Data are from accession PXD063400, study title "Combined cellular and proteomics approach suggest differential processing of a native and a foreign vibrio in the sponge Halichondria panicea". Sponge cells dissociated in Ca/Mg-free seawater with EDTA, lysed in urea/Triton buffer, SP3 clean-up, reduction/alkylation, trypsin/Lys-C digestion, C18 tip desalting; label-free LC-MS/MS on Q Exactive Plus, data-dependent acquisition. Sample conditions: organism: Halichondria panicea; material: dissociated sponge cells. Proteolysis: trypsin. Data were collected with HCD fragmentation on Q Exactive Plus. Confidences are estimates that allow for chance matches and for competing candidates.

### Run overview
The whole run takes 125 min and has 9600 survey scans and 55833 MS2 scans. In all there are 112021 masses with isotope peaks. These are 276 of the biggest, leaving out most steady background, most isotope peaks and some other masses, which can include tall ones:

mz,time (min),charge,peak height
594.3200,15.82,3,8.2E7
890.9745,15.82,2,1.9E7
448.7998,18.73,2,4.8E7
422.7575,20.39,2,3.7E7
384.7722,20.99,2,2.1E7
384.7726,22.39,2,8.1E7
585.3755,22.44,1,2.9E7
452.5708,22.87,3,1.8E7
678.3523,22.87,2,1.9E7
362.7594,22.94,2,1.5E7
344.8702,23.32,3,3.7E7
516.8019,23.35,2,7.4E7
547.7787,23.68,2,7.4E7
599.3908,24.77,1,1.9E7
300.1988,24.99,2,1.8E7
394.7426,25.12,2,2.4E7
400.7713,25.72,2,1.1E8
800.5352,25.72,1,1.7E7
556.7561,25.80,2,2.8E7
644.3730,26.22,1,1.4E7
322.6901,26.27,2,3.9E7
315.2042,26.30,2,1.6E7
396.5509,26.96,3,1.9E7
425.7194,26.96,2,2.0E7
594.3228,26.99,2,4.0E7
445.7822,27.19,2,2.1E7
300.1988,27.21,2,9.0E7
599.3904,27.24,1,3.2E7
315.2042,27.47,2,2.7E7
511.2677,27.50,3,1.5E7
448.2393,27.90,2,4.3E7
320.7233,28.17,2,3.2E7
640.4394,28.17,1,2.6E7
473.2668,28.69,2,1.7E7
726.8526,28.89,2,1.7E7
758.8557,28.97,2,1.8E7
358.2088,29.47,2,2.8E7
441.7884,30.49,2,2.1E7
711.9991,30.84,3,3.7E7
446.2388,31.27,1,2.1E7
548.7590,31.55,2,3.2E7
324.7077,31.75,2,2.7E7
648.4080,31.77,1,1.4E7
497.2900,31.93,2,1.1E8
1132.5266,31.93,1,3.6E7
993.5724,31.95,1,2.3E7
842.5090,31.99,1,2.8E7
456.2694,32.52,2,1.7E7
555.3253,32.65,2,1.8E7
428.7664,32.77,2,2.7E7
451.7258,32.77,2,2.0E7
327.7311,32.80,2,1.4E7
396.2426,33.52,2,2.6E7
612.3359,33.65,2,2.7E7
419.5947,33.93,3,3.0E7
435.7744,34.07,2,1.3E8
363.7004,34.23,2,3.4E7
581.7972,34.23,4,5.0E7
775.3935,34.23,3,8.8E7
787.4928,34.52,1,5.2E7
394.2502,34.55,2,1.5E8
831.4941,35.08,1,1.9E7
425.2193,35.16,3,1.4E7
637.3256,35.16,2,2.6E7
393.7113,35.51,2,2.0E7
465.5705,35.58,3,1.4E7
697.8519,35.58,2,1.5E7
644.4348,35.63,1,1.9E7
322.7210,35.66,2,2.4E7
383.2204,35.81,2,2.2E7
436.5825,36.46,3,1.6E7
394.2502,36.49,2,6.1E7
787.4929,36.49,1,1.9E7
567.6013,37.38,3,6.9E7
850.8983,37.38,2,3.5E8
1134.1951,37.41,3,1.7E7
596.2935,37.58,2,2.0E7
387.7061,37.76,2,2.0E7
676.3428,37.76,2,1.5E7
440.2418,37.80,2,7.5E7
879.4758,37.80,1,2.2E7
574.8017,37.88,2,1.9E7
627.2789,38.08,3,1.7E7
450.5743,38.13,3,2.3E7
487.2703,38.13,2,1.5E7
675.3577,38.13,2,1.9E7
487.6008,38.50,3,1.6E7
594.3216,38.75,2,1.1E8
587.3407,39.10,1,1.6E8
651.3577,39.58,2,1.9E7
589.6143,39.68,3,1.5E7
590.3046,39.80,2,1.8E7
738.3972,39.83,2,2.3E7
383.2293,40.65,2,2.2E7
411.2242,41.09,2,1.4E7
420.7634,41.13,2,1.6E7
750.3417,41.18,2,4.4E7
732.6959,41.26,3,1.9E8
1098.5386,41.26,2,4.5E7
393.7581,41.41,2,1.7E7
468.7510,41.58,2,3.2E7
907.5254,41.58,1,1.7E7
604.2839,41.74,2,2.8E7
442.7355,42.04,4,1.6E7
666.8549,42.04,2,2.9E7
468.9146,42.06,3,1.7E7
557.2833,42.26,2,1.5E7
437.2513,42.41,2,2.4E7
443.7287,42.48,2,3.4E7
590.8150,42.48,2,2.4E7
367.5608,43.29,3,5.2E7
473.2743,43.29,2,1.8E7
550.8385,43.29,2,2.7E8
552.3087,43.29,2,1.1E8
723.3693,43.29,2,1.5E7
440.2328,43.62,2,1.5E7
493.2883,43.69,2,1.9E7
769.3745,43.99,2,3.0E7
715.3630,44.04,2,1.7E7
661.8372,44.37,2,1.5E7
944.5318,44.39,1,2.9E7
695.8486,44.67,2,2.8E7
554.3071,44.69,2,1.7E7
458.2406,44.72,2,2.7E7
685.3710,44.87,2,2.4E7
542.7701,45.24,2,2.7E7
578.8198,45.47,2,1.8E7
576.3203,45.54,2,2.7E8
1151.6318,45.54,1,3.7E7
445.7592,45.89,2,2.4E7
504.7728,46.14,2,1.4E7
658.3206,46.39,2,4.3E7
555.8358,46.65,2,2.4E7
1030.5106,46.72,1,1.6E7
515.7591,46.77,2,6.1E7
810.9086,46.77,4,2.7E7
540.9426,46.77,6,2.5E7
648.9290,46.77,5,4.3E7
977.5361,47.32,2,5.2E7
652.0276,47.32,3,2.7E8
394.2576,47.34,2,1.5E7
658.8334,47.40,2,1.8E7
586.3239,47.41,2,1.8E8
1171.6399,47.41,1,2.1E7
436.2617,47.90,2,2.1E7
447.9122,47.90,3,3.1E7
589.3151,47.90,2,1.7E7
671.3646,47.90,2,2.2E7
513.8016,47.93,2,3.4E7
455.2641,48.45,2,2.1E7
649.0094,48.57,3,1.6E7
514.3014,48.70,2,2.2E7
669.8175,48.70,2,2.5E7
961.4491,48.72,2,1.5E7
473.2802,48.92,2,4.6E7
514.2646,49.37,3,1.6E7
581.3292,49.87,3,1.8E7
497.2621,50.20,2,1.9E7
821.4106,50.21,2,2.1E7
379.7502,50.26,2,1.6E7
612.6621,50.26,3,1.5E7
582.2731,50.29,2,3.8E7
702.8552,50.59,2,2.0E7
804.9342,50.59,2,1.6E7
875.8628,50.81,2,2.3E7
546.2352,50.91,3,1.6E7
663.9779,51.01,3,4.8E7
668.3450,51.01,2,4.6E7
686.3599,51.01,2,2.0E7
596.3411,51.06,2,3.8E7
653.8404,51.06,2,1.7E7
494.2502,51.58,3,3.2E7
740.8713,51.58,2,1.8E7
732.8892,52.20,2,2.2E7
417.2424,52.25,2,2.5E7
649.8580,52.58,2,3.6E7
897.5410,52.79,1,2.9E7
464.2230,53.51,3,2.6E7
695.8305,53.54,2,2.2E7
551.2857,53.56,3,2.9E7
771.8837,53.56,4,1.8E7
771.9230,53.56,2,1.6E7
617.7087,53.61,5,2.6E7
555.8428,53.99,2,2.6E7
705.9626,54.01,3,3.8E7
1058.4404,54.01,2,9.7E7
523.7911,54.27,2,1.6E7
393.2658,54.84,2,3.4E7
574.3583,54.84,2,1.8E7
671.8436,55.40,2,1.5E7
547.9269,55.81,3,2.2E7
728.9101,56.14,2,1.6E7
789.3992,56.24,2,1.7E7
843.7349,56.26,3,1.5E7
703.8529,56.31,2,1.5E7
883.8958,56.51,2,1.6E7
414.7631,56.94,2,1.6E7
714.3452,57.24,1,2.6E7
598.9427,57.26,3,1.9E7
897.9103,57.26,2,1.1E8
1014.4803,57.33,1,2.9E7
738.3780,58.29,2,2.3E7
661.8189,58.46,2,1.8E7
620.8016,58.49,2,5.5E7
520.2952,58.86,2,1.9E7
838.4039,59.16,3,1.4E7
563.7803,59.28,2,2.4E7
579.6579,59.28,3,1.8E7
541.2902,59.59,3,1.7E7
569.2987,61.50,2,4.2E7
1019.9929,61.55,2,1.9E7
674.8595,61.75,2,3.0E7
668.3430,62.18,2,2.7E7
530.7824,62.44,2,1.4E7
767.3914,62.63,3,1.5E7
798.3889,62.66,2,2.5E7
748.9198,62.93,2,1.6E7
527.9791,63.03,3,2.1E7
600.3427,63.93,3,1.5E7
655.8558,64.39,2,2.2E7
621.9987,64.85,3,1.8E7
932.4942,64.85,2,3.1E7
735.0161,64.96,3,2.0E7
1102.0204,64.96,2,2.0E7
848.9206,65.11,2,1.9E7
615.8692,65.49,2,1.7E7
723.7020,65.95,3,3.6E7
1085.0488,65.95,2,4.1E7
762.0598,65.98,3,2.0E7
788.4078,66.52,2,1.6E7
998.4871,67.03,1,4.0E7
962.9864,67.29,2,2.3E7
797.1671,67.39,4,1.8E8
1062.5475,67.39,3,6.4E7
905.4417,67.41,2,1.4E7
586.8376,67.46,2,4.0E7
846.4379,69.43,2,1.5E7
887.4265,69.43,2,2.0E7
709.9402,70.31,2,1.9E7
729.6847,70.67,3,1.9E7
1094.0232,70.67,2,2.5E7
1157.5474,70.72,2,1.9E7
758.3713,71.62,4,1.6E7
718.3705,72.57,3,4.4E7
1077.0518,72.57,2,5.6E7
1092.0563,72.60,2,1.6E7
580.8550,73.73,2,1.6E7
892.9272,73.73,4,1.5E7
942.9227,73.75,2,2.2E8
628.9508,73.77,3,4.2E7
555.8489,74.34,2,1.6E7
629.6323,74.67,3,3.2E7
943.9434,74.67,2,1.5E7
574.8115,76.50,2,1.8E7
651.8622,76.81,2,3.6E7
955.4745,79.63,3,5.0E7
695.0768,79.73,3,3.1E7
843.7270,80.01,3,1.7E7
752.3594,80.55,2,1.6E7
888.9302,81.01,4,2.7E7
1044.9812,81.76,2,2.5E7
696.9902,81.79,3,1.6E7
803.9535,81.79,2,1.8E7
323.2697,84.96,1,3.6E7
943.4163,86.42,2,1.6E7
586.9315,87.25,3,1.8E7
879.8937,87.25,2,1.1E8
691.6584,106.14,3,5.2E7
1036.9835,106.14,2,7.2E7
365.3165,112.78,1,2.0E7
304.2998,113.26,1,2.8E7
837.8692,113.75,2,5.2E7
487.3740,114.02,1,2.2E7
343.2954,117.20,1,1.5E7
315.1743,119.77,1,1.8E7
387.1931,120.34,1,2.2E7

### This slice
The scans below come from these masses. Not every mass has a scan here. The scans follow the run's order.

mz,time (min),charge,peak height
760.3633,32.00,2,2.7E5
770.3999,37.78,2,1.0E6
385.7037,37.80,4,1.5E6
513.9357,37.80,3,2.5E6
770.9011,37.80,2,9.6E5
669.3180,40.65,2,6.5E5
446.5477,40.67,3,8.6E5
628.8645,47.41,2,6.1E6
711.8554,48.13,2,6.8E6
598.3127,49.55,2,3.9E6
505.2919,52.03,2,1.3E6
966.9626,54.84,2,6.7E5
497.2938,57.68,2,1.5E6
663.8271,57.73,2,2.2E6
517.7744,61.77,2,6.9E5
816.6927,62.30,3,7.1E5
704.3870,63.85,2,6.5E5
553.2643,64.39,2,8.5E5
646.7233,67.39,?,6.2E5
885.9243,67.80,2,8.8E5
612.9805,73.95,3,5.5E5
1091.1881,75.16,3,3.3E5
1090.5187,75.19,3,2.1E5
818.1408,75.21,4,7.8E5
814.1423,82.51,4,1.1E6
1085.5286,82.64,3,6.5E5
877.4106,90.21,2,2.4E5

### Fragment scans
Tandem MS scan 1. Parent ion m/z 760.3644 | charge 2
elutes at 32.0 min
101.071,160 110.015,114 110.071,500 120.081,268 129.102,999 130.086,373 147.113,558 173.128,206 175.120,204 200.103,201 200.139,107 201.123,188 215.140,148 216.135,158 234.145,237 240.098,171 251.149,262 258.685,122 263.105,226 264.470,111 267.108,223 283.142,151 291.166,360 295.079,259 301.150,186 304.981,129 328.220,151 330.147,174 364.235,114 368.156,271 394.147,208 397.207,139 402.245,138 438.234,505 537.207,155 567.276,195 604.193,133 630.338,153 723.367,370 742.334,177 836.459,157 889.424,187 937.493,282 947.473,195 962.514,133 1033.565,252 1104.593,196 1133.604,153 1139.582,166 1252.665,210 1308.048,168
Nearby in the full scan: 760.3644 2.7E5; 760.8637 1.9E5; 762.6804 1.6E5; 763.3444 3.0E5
Fragment annotation:
147.11	y1
234.15	y2
291.17	y3
438.23	y4
567.28	y5
723.37	y7
836.46	y8
937.49	y9
129.10	y1-H2O
130.09	y1-NH3
216.14	y2-H2O
101.07	a1
110.07	imm(H)
120.08	imm(F)
Proposed peptide: QDSNHTIGVEFGSK with an M+1 precursor - 98%

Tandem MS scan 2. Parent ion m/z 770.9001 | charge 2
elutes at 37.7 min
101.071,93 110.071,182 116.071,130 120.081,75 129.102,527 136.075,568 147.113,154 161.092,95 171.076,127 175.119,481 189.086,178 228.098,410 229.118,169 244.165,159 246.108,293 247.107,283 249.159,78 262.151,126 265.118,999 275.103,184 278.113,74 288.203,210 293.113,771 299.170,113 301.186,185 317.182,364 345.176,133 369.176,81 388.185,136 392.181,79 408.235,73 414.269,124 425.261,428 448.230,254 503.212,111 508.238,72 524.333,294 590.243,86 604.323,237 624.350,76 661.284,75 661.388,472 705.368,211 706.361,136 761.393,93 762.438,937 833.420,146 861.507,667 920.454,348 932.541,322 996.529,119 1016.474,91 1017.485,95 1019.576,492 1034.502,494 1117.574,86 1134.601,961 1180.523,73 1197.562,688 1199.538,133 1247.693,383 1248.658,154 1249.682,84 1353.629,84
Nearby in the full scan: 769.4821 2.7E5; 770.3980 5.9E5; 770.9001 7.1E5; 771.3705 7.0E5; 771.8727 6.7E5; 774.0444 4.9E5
Fragment annotation:
175.12	y1
288.20	y2
425.26	y3
524.33	y4
661.39	y5
762.44	y6
861.51	y7
932.54	y8
1019.58	y9
1134.60	y10
1247.69	y11
624.35	y11^2+
293.11	b2
1016.47	b9
408.24	y3-NH3
1117.57	y10-NH3
275.10	b2-H2O
388.19	b3-H2O
503.21	b4-H2O
590.24	b5-H2O
661.28	b6-H2O
265.12	a2
761.39	precursor-H2O^2+
229.12	internal-ID
392.18	internal-YID
110.07	imm(H)
136.08	imm(Y)
1017.49	b9 13C
Proposed peptide: EYIDSAVTHVHLR with an M+1 precursor - 99%

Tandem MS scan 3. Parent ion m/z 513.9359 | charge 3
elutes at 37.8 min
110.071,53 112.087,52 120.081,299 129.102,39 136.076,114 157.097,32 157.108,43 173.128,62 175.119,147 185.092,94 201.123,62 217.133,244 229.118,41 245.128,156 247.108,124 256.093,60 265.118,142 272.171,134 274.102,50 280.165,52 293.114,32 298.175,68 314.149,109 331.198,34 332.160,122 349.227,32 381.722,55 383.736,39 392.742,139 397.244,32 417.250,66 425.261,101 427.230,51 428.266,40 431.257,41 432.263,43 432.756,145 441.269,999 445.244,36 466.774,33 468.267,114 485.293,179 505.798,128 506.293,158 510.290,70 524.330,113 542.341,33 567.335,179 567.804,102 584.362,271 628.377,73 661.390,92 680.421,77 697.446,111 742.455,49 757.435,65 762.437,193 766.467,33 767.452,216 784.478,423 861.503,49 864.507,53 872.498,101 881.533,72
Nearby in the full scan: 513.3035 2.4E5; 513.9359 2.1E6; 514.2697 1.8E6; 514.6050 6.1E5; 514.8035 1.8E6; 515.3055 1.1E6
Fragment annotation:
175.12	y1
425.26	y3
524.33	y4
661.39	y5
331.20	y5^2+
762.44	y6
381.72	y6^2+
861.50	y7
431.26	y7^2+
466.77	y8^2+
510.29	y9^2+
567.80	y10^2+
293.11	b2
157.11	y1-H2O
265.12	a2
110.07	imm(H)
112.09	imm(R-NH3)
136.08	imm(Y)
Proposed peptide: EYIDSAVTHVHLR - 99%

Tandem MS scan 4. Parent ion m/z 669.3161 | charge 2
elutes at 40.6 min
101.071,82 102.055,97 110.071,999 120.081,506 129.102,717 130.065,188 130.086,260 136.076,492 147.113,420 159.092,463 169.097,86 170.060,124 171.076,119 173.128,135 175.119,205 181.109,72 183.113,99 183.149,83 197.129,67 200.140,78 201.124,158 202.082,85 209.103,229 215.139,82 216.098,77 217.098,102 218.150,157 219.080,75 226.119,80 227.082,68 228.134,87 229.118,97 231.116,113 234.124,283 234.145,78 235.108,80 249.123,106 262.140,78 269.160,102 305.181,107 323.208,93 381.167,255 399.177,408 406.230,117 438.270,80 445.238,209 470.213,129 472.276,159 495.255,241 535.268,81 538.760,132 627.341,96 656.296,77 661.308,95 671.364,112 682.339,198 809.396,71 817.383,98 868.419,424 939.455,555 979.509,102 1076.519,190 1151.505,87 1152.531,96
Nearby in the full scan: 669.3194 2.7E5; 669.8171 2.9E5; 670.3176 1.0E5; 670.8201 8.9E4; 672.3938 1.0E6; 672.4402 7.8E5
Fragment annotation:
147.11	y1
218.15	y2
305.18	y3
406.23	y4
535.27	y5
682.34	y6
868.42	y7
939.46	y8
1076.52	y9
538.76	y9^2+
399.18	b3
470.21	b4
656.30	b5
129.10	y1-H2O
130.09	y1-NH3
200.14	y2-H2O
201.12	y2-NH3
381.17	b3-H2O
234.12	a2
181.11	internal-HA-CO
209.10	internal-HA
102.06	imm(E)
110.07	imm(H)
120.08	imm(F)
159.09	imm(W)
Proposed peptide: NFHAWFETSAK - 99%

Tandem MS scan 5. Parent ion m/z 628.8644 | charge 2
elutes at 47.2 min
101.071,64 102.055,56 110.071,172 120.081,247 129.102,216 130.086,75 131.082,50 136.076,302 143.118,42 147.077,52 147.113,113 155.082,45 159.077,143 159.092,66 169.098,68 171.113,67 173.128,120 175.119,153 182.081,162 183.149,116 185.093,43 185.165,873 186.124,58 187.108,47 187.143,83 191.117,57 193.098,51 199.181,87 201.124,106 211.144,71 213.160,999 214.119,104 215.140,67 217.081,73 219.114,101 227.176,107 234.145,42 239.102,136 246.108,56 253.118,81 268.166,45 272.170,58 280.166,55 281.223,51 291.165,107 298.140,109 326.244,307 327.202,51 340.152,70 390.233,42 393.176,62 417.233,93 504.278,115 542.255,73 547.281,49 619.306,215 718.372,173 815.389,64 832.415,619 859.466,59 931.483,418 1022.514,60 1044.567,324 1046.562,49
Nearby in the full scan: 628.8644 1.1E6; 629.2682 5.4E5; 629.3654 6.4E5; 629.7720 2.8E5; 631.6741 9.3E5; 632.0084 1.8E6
Fragment annotation:
147.11	y1
234.15	y2
291.17	y3
390.23	y4
504.28	y5
619.31	y6
718.37	y7
832.42	y8
931.48	y9
1044.57	y10
213.16	b2
326.24	b3
129.10	y1-H2O
130.09	y1-NH3
815.39	y8-NH3
185.17	a2
186.12	internal-VN-CO
199.18	internal-LL-CO
214.12	internal-VN
227.18	internal-LL
327.20	internal-LVN
Proposed peptide: VLLVNVDNVGSK - 99%

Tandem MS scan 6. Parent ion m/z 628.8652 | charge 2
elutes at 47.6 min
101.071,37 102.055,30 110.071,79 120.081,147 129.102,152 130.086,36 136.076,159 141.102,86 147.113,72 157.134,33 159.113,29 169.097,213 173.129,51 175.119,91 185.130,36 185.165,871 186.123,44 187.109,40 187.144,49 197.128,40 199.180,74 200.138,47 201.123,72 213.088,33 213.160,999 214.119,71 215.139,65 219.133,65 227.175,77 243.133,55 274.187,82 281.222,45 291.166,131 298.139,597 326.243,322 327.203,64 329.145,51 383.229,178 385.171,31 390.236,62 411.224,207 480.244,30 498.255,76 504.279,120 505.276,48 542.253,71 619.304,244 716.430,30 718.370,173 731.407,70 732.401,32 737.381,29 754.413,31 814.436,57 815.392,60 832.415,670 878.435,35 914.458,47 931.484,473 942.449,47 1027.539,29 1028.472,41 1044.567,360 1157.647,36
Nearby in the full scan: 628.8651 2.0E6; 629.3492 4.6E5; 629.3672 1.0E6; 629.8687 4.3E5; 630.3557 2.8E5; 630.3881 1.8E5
The same precursor as scan 5 and at about the same time. Shared peaks include that scan's y3, y4, y5, y6, y7, y8, y9 and y10.
Fragment annotation:
147.11	y1
291.17	y3
390.24	y4
504.28	y5
619.30	y6
718.37	y7
832.42	y8
931.48	y9
1044.57	y10
1157.65	y11
213.16	b2
326.24	b3
129.10	y1-H2O
130.09	y1-NH3
815.39	y8-NH3
914.46	y9-NH3
1027.54	y10-NH3
185.17	a2
186.12	internal-VN-CO
199.18	internal-LL-CO
214.12	internal-VN
227.18	internal-LL
327.20	internal-LVN
329.15	internal-NVD
Proposed peptide: VLLVNVDNVGSK - 99%

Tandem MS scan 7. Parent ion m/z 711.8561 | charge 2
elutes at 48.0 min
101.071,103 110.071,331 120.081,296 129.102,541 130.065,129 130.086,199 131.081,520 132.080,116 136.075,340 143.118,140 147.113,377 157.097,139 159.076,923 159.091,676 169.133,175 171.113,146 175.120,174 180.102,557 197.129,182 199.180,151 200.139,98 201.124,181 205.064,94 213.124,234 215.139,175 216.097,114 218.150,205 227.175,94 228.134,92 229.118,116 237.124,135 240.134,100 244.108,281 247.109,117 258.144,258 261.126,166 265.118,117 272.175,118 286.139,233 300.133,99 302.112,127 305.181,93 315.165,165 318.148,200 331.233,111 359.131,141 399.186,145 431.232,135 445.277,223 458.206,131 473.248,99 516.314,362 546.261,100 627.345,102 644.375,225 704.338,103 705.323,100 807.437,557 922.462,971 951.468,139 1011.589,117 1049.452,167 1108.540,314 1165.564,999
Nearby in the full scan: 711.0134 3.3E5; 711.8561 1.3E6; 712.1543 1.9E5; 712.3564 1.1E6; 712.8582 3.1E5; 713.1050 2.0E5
Fragment annotation:
147.11	y1
218.15	y2
331.23	y3
445.28	y4
516.31	y5
644.38	y6
807.44	y7
922.46	y8
1108.54	y9
1165.56	y10
159.08	b2
258.14	b3
315.17	b4
129.10	y1-H2O
130.09	y1-NH3
200.14	y2-H2O
201.12	y2-NH3
627.35	y6-NH3
546.26	y9-NH3^2+
240.13	b3-H2O
131.08	a2
143.12	internal-AV-CO
157.10	internal-VG
171.11	internal-AV
228.13	internal-NL
244.11	internal-GW
302.11	internal-WD
458.21	internal-VGWD
101.07	imm(Q)
136.08	imm(Y)
159.09	imm(W)
Proposed peptide: SAVGWDYQANLAK - 99%

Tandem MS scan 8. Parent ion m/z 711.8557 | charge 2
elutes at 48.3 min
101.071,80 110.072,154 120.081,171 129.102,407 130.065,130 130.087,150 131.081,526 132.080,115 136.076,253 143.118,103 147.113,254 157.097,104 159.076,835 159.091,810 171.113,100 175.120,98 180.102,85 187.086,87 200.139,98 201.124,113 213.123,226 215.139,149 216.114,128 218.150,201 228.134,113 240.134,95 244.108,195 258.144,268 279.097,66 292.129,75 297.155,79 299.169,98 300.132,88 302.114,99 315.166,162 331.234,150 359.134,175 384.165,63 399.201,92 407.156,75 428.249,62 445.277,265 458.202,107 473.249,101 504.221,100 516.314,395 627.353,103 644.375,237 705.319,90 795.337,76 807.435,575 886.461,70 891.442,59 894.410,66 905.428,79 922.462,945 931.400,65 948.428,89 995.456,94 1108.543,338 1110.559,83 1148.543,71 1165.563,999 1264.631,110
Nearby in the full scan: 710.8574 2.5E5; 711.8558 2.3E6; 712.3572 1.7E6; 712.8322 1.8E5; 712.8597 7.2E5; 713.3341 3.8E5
The same precursor as scan 7 and at about the same time. The peaks in common include that scan's y3, y4, y5, y6, y7, y8, y9 and y10.
Fragment annotation:
147.11	y1
218.15	y2
331.23	y3
445.28	y4
516.31	y5
644.38	y6
807.44	y7
922.46	y8
1108.54	y9
1165.56	y10
1264.63	y11
159.08	b2
258.14	b3
315.17	b4
129.10	y1-H2O
130.09	y1-NH3
200.14	y2-H2O
201.12	y2-NH3
428.25	y4-NH3
905.43	y8-NH3
1148.54	y10-NH3
240.13	b3-H2O
297.16	b4-H2O
131.08	a2
143.12	internal-AV-CO
157.10	internal-VG
171.11	internal-AV
216.11	internal-GW-CO
228.13	internal-NL
244.11	internal-GW
279.10	internal-DY
292.13	internal-YQ
299.17	internal-ANL
302.11	internal-WD
359.13	internal-GWD
407.16	internal-DYQ
458.20	internal-VGWD
101.07	imm(Q)
136.08	imm(Y)
159.09	imm(W)
Proposed peptide: SAVGWDYQANLAK - 99%

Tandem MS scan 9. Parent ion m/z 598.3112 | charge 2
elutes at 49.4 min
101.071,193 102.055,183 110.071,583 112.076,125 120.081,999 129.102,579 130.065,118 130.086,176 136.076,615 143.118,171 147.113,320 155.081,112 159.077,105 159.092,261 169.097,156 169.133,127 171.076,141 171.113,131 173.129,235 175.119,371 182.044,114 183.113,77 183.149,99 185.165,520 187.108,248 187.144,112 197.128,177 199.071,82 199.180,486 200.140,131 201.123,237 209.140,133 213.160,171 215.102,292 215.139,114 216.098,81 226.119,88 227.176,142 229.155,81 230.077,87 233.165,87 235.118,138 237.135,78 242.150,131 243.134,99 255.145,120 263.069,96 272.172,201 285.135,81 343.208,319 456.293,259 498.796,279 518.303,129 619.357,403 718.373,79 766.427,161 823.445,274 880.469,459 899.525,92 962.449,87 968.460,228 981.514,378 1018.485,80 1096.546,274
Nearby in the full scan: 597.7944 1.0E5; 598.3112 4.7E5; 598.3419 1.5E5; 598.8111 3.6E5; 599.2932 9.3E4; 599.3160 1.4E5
Fragment annotation:
175.12	y1
272.17	y2
343.21	y3
456.29	y4
619.36	y5
766.43	y6
823.45	y7
880.47	y8
981.51	y9
1096.55	y10
215.10	b2
255.15	y2-NH3
187.11	a2
216.10	internal-TGG
120.08	imm(F)
136.08	imm(Y)
Proposed peptide: VDTGGFYIAPR - 99%

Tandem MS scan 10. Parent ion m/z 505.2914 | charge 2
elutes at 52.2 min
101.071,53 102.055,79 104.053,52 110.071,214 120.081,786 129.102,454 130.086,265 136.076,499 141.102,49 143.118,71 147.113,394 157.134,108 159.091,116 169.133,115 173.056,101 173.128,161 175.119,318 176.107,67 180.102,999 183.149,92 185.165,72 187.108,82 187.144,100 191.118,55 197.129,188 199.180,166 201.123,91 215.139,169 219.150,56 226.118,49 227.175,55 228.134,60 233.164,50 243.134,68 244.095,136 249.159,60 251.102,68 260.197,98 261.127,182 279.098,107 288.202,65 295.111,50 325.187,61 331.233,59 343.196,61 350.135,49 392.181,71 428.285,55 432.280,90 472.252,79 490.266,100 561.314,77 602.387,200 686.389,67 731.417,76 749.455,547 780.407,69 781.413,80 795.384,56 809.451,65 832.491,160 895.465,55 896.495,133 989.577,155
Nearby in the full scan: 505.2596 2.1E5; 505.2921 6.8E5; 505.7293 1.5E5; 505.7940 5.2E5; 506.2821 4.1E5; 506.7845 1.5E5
Fragment annotation:
147.11	y1
260.20	y2
331.23	y3
432.28	y4
602.39	y6
749.46	y7
896.50	y8
261.13	b2
129.10	y1-H2O
130.09	y1-NH3
832.49	y8-CH4SO
197.13	b2-CH4SO
686.39	b7-CH4SO
343.20	internal-GLTA
104.05	imm(M)
120.08	imm(F)
Proposed peptide: IM(+15.99)FGLTAIK - 99%

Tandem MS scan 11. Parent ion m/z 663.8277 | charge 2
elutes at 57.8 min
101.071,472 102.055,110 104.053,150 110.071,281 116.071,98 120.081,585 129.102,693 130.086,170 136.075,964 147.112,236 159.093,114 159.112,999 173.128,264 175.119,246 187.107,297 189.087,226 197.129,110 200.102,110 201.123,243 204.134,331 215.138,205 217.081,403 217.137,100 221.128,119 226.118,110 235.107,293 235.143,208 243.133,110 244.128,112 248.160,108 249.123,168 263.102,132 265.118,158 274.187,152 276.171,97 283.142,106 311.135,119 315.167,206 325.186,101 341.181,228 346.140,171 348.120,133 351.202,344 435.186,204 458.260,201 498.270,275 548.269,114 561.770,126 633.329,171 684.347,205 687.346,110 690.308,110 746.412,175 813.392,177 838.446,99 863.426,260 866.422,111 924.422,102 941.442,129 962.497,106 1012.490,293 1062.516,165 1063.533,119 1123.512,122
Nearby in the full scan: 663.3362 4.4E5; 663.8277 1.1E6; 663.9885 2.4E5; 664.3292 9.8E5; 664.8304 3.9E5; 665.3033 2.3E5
Fragment annotation:
147.11	y1
204.13	y2
351.20	y3
498.27	y4
684.35	y5
813.39	y6
941.44	y7
1012.49	y8
187.11	b2
315.17	b3
1123.51	b9
129.10	y1-H2O
130.09	y1-NH3
924.42	y7-NH3
561.77	y9-H2O^2+
159.11	a2
101.07	imm(Q)
102.06	imm(E)
120.08	imm(F)
159.09	imm(W)
Proposed peptide: SVQAQEWFFGK - 99%

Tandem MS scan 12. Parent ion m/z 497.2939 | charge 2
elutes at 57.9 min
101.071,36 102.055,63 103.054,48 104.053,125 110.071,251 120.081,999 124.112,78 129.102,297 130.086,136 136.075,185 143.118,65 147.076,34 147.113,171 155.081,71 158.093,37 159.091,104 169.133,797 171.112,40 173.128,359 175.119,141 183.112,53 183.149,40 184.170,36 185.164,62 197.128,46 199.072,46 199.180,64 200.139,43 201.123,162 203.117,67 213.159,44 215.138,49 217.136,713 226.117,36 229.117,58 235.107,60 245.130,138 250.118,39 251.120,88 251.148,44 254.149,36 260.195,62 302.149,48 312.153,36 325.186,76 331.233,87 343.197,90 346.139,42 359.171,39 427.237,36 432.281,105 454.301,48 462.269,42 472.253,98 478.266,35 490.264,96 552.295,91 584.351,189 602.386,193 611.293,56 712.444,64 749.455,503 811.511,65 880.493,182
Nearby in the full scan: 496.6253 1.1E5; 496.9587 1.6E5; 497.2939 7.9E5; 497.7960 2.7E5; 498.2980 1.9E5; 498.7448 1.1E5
Relative to scan 10, this peptide measures about 16.00 Da lighter. Recurring here: scan 10's y1, y2, y3, y4, y6 and y7. Moved by the same mass: that scan's b2 to 245.13, y8 to 880.49.
Fragment annotation:
147.11	y1
260.20	y2
331.23	y3
432.28	y4
602.39	y6
749.46	y7
880.49	y8
245.13	b2
129.10	y1-H2O
130.09	y1-NH3
217.14	a2
143.12	internal-GL-CO
171.11	internal-GL
197.13	internal-LT-H2O
215.14	internal-LT
343.20	internal-GLTA
104.05	imm(M)
120.08	imm(F)
Proposed peptide: IMFGLTAIK - 99%

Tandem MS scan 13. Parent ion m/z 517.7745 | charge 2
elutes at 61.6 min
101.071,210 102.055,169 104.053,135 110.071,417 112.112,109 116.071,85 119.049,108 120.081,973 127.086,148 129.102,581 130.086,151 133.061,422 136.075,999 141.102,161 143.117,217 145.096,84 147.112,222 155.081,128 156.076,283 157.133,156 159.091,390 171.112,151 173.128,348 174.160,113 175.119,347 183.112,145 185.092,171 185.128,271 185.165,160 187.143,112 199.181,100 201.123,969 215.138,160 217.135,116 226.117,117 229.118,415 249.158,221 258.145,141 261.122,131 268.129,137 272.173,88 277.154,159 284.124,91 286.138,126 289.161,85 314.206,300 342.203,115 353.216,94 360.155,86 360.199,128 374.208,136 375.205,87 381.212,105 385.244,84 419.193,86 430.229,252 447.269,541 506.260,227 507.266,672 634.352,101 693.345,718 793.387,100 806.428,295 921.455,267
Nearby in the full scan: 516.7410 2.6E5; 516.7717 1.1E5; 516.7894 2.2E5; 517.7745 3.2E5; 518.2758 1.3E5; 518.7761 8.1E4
Fragment annotation:
175.12	y1
289.16	y2
360.20	y3
507.27	y4
693.35	y5
806.43	y6
921.46	y7
229.12	b2
342.20	b3
201.12	a2
314.21	a3
120.08	imm(F)
159.09	imm(W)
Proposed peptide: IDIWFANR - 98%

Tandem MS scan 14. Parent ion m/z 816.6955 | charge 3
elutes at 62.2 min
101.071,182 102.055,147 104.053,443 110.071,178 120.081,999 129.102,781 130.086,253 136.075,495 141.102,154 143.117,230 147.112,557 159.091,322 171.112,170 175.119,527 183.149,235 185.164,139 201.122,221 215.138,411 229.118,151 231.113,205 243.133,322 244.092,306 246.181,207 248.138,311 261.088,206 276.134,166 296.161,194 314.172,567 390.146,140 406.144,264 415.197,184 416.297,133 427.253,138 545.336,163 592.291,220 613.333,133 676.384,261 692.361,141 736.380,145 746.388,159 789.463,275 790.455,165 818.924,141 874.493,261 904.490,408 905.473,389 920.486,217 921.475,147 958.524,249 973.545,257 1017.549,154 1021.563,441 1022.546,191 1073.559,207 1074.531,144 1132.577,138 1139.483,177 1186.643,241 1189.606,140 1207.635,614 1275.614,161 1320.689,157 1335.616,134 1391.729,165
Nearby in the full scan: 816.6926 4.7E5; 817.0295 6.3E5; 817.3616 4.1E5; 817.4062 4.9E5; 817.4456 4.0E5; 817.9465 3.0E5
Fragment annotation:
175.12	y1
416.30	y3
545.34	y4
676.38	y5
789.46	y6
904.49	y7
276.13	b2
406.14	b3-NH3
101.07	a1
248.14	a2
102.06	imm(E)
104.05	imm(M)
120.08	imm(F)
Proposed peptide: QFM(+15.99)EFDEDNSGDIDIMELKR - 80%

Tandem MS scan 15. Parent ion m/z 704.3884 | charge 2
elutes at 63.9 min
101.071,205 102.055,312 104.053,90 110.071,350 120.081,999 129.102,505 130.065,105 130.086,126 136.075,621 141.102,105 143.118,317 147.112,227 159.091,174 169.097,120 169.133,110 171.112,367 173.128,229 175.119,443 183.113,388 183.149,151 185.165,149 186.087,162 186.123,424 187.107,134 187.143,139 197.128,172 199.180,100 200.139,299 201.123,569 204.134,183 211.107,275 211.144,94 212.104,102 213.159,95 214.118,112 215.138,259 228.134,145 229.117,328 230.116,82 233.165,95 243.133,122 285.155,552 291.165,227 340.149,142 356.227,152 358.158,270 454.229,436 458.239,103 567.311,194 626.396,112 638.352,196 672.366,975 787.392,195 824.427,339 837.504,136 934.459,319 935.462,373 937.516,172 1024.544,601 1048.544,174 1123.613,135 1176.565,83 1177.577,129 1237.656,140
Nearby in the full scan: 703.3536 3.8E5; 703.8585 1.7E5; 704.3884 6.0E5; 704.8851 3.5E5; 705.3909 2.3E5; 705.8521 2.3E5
Fragment annotation:
147.11	y1
204.13	y2
291.17	y3
454.23	y4
567.31	y5
638.35	y6
824.43	y7
937.52	y8
1024.54	y9
1123.61	y10
1237.66	y11
171.11	b2
285.16	b3
129.10	y1-H2O
130.09	y1-NH3
186.12	y2-H2O
187.11	y2-NH3
143.12	a2
458.24	internal-SLWA
136.08	imm(Y)
159.09	imm(W)
Proposed peptide: VANVSLWALYSGK - 99%

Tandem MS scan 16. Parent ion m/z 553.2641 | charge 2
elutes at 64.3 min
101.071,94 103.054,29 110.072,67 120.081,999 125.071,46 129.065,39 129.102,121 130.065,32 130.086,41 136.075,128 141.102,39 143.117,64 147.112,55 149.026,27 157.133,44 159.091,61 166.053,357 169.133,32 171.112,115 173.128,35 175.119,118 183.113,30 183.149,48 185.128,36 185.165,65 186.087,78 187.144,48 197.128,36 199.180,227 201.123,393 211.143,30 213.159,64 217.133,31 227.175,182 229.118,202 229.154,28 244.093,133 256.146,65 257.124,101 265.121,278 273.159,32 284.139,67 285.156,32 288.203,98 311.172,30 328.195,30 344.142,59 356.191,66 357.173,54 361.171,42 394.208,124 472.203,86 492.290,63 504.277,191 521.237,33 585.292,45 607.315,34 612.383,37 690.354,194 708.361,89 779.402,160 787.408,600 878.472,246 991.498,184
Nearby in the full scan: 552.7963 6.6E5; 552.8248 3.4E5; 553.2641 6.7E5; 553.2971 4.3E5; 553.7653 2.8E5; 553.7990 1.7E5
Fragment annotation:
166.05	y1
265.12	y2
521.24	y5
229.12	b2
344.14	b3
472.20	b4
585.29	b5
201.12	a2
257.12	internal-AGQ
285.16	internal-GQV
356.19	internal-AGQV
357.17	internal-LDQ
101.07	imm(Q)
Proposed peptide: DLDQIAGQVM(+15.99) - 99%

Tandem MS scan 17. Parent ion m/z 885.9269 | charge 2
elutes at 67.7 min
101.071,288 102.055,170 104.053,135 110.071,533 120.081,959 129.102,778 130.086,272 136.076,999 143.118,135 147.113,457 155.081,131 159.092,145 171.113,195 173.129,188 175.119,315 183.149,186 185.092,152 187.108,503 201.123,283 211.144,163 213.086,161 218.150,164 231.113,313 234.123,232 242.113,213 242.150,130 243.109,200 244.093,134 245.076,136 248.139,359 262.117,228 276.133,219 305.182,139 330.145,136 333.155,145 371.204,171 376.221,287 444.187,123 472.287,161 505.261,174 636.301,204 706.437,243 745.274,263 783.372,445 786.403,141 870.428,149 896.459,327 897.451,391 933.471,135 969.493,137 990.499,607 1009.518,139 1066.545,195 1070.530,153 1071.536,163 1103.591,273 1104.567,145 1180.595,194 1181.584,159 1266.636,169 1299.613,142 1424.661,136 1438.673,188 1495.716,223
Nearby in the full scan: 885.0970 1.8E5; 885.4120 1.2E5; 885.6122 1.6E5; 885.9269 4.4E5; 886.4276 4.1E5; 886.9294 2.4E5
Fragment annotation:
147.11	y1
218.15	y2
305.18	y3
376.22	y4
505.26	y5
636.30	y6
783.37	y7
896.46	y8
1066.55	y10
1180.60	y11
1424.66	y13
1495.72	y14
276.13	b2
129.10	y1-H2O
130.09	y1-NH3
201.12	y2-NH3
330.15	b3-NH3
444.19	b4-H2O
745.27	b7-NH3
101.07	a1
248.14	a2
102.06	imm(E)
104.05	imm(M)
120.08	imm(F)
Proposed peptide: QFADENGLLFMEASAK - 99%

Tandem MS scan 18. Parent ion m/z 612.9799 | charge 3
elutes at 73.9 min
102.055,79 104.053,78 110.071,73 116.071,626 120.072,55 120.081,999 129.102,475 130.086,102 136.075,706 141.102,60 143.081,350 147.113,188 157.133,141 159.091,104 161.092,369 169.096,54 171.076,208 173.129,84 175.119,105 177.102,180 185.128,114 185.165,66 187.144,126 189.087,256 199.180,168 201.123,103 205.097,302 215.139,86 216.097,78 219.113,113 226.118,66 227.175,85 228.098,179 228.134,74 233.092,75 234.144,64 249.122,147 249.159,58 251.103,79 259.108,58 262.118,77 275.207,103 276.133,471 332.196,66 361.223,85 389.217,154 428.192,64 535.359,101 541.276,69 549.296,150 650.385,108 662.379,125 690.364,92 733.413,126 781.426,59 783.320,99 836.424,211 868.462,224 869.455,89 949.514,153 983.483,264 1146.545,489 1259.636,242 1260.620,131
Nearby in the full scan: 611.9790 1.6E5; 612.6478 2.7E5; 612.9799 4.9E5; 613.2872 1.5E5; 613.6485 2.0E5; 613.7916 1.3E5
Fragment annotation:
147.11	y1
275.21	y2
535.36	y4
650.39	y5
781.43	y6
868.46	y7
983.48	y8
1146.55	y9
1259.64	y10
189.09	b2
129.10	y1-H2O
130.09	y1-NH3
171.08	b2-H2O
228.10	b3-H2O
161.09	a2
157.13	internal-AL-CO
177.10	internal-GF-CO
185.13	internal-AL
199.18	internal-LI-CO
205.10	internal-GF
219.11	internal-FA
227.18	internal-LI
276.13	internal-GFA
332.20	internal-FAL
389.22	internal-GFAL
104.05	imm(M)
120.08	imm(F)
136.08	imm(Y)
Proposed peptide: STGFALIYDSMDFLKK with an M+1 precursor - 99%

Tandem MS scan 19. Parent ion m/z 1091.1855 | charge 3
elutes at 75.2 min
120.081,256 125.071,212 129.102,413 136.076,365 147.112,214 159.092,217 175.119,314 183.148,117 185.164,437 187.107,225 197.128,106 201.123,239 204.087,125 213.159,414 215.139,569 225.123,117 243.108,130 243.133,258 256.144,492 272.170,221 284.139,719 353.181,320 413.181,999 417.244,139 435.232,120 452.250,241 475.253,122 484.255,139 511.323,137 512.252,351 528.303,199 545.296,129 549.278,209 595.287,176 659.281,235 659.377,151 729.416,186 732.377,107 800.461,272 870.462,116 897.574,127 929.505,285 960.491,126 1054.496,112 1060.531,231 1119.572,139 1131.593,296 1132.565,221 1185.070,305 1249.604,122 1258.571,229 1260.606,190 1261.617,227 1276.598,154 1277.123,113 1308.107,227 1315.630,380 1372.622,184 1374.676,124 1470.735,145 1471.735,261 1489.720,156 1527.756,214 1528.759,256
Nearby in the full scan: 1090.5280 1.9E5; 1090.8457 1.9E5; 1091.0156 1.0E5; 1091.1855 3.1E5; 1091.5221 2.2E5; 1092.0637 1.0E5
Fragment annotation:
147.11	y1
475.25	y4
732.38	y6
960.49	y8
1315.63	y11
1185.07	y19^2+
1258.57	y20^2+
1308.11	y21^2+
1372.62	y22^2+
243.13	b2
129.10	y1-H2O
201.12	y2-NH3
1249.60	y20-H2O^2+
225.12	b2-H2O
215.14	a2
413.18	internal-PWE
659.28	internal-PWEVM(+15.99)
120.08	imm(F)
136.08	imm(Y)
159.09	imm(W)
Proposed peptide: ELPWEVM(+15.99)PDLFFYRDPEEVEKEEQAK with an M+2 precursor - 90%

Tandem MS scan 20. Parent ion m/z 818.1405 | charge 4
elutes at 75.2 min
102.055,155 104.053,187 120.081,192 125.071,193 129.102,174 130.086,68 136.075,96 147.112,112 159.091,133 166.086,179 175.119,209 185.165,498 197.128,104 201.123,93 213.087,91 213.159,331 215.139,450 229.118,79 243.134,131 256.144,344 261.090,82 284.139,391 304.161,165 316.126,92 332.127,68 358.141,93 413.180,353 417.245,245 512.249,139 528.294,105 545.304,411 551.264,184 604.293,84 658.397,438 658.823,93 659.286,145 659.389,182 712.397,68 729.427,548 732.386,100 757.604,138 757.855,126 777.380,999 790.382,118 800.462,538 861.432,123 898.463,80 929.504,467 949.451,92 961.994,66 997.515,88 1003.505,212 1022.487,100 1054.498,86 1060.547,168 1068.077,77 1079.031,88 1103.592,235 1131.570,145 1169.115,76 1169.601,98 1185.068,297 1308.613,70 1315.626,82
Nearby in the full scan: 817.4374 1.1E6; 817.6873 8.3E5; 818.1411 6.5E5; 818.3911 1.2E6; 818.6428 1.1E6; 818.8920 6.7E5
Fragment annotation:
147.11	y1
604.29	y5
732.39	y6
861.43	y7
1315.63	y11
1022.49	y16^2+
1079.03	y17^2+
1185.07	y19^2+
790.38	y19^3+
757.60	y24^4+
243.13	b2
129.10	y1-H2O
130.09	y1-NH3
201.12	y2-NH3
102.06	a1
215.14	a2
413.18	internal-PWE
512.25	internal-PWEV
659.29	internal-PWEVM(+15.99)
104.05	imm(M)
120.08	imm(F)
136.08	imm(Y)
159.09	imm(W)
757.86	y24^4+ 13C
Proposed peptide: ELPWEVM(+15.99)PDLFFYRDPEEVEKEEQAK - 85%

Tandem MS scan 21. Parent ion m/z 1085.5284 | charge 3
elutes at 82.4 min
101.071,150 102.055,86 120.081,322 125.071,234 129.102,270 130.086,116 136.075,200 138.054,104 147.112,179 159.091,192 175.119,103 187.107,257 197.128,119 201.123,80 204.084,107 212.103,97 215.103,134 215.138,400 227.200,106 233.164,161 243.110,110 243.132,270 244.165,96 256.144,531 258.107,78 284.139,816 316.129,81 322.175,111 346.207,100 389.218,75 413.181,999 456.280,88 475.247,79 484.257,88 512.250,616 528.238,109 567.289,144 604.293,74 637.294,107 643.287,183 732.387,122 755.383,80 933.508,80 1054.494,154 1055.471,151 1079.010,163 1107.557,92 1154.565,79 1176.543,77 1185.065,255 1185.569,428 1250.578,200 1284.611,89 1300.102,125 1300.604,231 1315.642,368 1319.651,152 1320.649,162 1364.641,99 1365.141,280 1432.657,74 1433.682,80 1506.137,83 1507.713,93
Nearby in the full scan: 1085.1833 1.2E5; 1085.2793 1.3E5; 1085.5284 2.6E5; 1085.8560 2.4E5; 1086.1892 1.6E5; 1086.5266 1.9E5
Fragment annotation:
147.11	y1
346.21	y3
475.25	y4
604.29	y5
732.39	y6
1315.64	y11
1079.01	y17^2+
1185.07	y19^2+
1250.58	y20^2+
1300.10	y21^2+
1364.64	y22^2+
243.13	b2
129.10	y1-H2O
130.09	y1-NH3
201.12	y2-NH3
1176.54	y19-NH3^2+
322.18	b3-H2O
637.29	b5-H2O
102.06	a1
215.14	a2
413.18	internal-PWE
512.25	internal-PWEV
643.29	internal-PWEVM
101.07	imm(Q)
120.08	imm(F)
136.08	imm(Y)
159.09	imm(W)
1185.57	y19^2+ 13C
1300.60	y21^2+ 13C
1365.14	y22^2+ 13C
Proposed peptide: ELPWEVMPDLFFYRDPEEVEKEEQAK with an M+1 precursor - 90%

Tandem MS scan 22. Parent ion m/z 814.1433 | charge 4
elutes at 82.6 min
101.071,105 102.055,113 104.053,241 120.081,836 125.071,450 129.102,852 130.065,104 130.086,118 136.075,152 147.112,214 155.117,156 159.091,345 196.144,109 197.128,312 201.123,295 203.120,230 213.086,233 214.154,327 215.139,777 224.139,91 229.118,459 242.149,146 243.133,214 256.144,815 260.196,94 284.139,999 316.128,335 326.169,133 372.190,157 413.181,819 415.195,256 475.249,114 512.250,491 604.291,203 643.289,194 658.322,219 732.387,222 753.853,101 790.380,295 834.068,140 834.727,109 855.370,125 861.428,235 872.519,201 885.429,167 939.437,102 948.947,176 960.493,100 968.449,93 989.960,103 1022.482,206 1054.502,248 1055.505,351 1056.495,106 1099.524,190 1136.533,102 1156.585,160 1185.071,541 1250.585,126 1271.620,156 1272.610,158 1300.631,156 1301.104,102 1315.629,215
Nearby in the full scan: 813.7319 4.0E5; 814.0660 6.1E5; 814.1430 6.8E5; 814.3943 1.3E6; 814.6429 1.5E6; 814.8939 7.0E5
Compared with scan 20, this peptide measures about 15.99 Da lighter. Recurring here: that scan's y1, y5, y6, y7, y11, y16^2+, y19^2+ and y19^3+.
Fragment annotation:
147.11	y1
475.25	y4
604.29	y5
732.39	y6
861.43	y7
960.49	y8
1315.63	y11
658.32	y11^2+
948.95	y15^2+
1022.48	y16^2+
1136.53	y18^2+
1185.07	y19^2+
790.38	y19^3+
1250.59	y20^2+
834.07	y20^3+
243.13	b2
129.10	y1-H2O
130.09	y1-NH3
201.12	y2-NH3
102.06	a1
215.14	a2
326.17	internal-PDL
413.18	internal-PWE
415.20	internal-WEV
512.25	internal-PWEV
643.29	internal-PWEVM
101.07	imm(Q)
104.05	imm(M)
120.08	imm(F)
136.08	imm(Y)
159.09	imm(W)
Proposed peptide: ELPWEVMPDLFFYRDPEEVEKEEQAK - 99%

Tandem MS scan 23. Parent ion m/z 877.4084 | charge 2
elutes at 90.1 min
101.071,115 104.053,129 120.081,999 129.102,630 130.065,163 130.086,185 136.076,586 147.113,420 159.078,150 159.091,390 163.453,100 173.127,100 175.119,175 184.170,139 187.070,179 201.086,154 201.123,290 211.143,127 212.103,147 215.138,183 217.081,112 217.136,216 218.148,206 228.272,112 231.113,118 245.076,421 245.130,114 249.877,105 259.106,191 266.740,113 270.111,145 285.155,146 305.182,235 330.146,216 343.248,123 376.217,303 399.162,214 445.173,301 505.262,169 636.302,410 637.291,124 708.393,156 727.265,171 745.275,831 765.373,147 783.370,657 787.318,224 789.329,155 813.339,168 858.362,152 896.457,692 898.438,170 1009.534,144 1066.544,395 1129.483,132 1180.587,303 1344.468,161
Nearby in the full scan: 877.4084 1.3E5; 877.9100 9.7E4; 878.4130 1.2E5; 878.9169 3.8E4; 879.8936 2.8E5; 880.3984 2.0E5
Relative to scan 17, this peptide measures about 17.04 Da lighter. Recurring here: that scan's y3, y4, y5, y6, y7, y8, y10 and y11.
Fragment annotation:
147.11	y1
218.15	y2
305.18	y3
376.22	y4
505.26	y5
636.30	y6
783.37	y7
896.46	y8
1009.53	y9
1066.54	y10
1180.59	y11
259.11	b2
330.15	b3
445.17	b4
745.28	b7
858.36	b8
129.10	y1-H2O
130.09	y1-NH3
201.12	y2-NH3
765.37	y7-H2O
727.27	b7-H2O
231.11	a2
159.08	internal-AS
187.07	internal-AD
201.09	internal-EA
217.08	internal-DE-CO
245.08	internal-DE
285.16	internal-NGL
101.07	imm(Q)
104.05	imm(M)
120.08	imm(F)
Proposed peptide: (-17.03)-QFADENGLLFMEASAK - 99%

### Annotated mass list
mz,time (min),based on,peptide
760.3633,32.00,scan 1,QDSNHTIGVEFGSK with an M+1 precursor
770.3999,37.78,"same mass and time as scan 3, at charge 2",EYIDSAVTHVHLR
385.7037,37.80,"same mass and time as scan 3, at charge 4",EYIDSAVTHVHLR
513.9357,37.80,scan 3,EYIDSAVTHVHLR
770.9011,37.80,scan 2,EYIDSAVTHVHLR with an M+1 precursor
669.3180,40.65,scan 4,NFHAWFETSAK
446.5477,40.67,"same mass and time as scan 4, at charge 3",NFHAWFETSAK
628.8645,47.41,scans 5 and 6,VLLVNVDNVGSK
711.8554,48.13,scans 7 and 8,SAVGWDYQANLAK
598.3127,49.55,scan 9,VDTGGFYIAPR
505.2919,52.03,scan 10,IM(+15.99)FGLTAIK
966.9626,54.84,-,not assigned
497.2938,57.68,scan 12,IMFGLTAIK
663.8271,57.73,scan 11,SVQAQEWFFGK
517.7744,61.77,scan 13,IDIWFANR
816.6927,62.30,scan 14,QFM(+15.99)EFDEDNSGDIDIMELKR (uncertain)
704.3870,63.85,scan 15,VANVSLWALYSGK
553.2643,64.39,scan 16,DLDQIAGQVM(+15.99)
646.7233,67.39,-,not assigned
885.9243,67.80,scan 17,QFADENGLLFMEASAK
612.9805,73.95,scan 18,STGFALIYDSMDFLKK with an M+1 precursor
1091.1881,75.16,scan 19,ELPWEVM(+15.99)PDLFFYRDPEEVEKEEQAK with an M+2 precursor
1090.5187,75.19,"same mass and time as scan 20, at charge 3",ELPWEVM(+15.99)PDLFFYRDPEEVEKEEQAK
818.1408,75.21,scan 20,ELPWEVM(+15.99)PDLFFYRDPEEVEKEEQAK
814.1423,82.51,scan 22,ELPWEVMPDLFFYRDPEEVEKEEQAK
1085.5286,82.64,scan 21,ELPWEVMPDLFFYRDPEEVEKEEQAK with an M+1 precursor
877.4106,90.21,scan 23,(-17.03)-QFADENGLLFMEASAK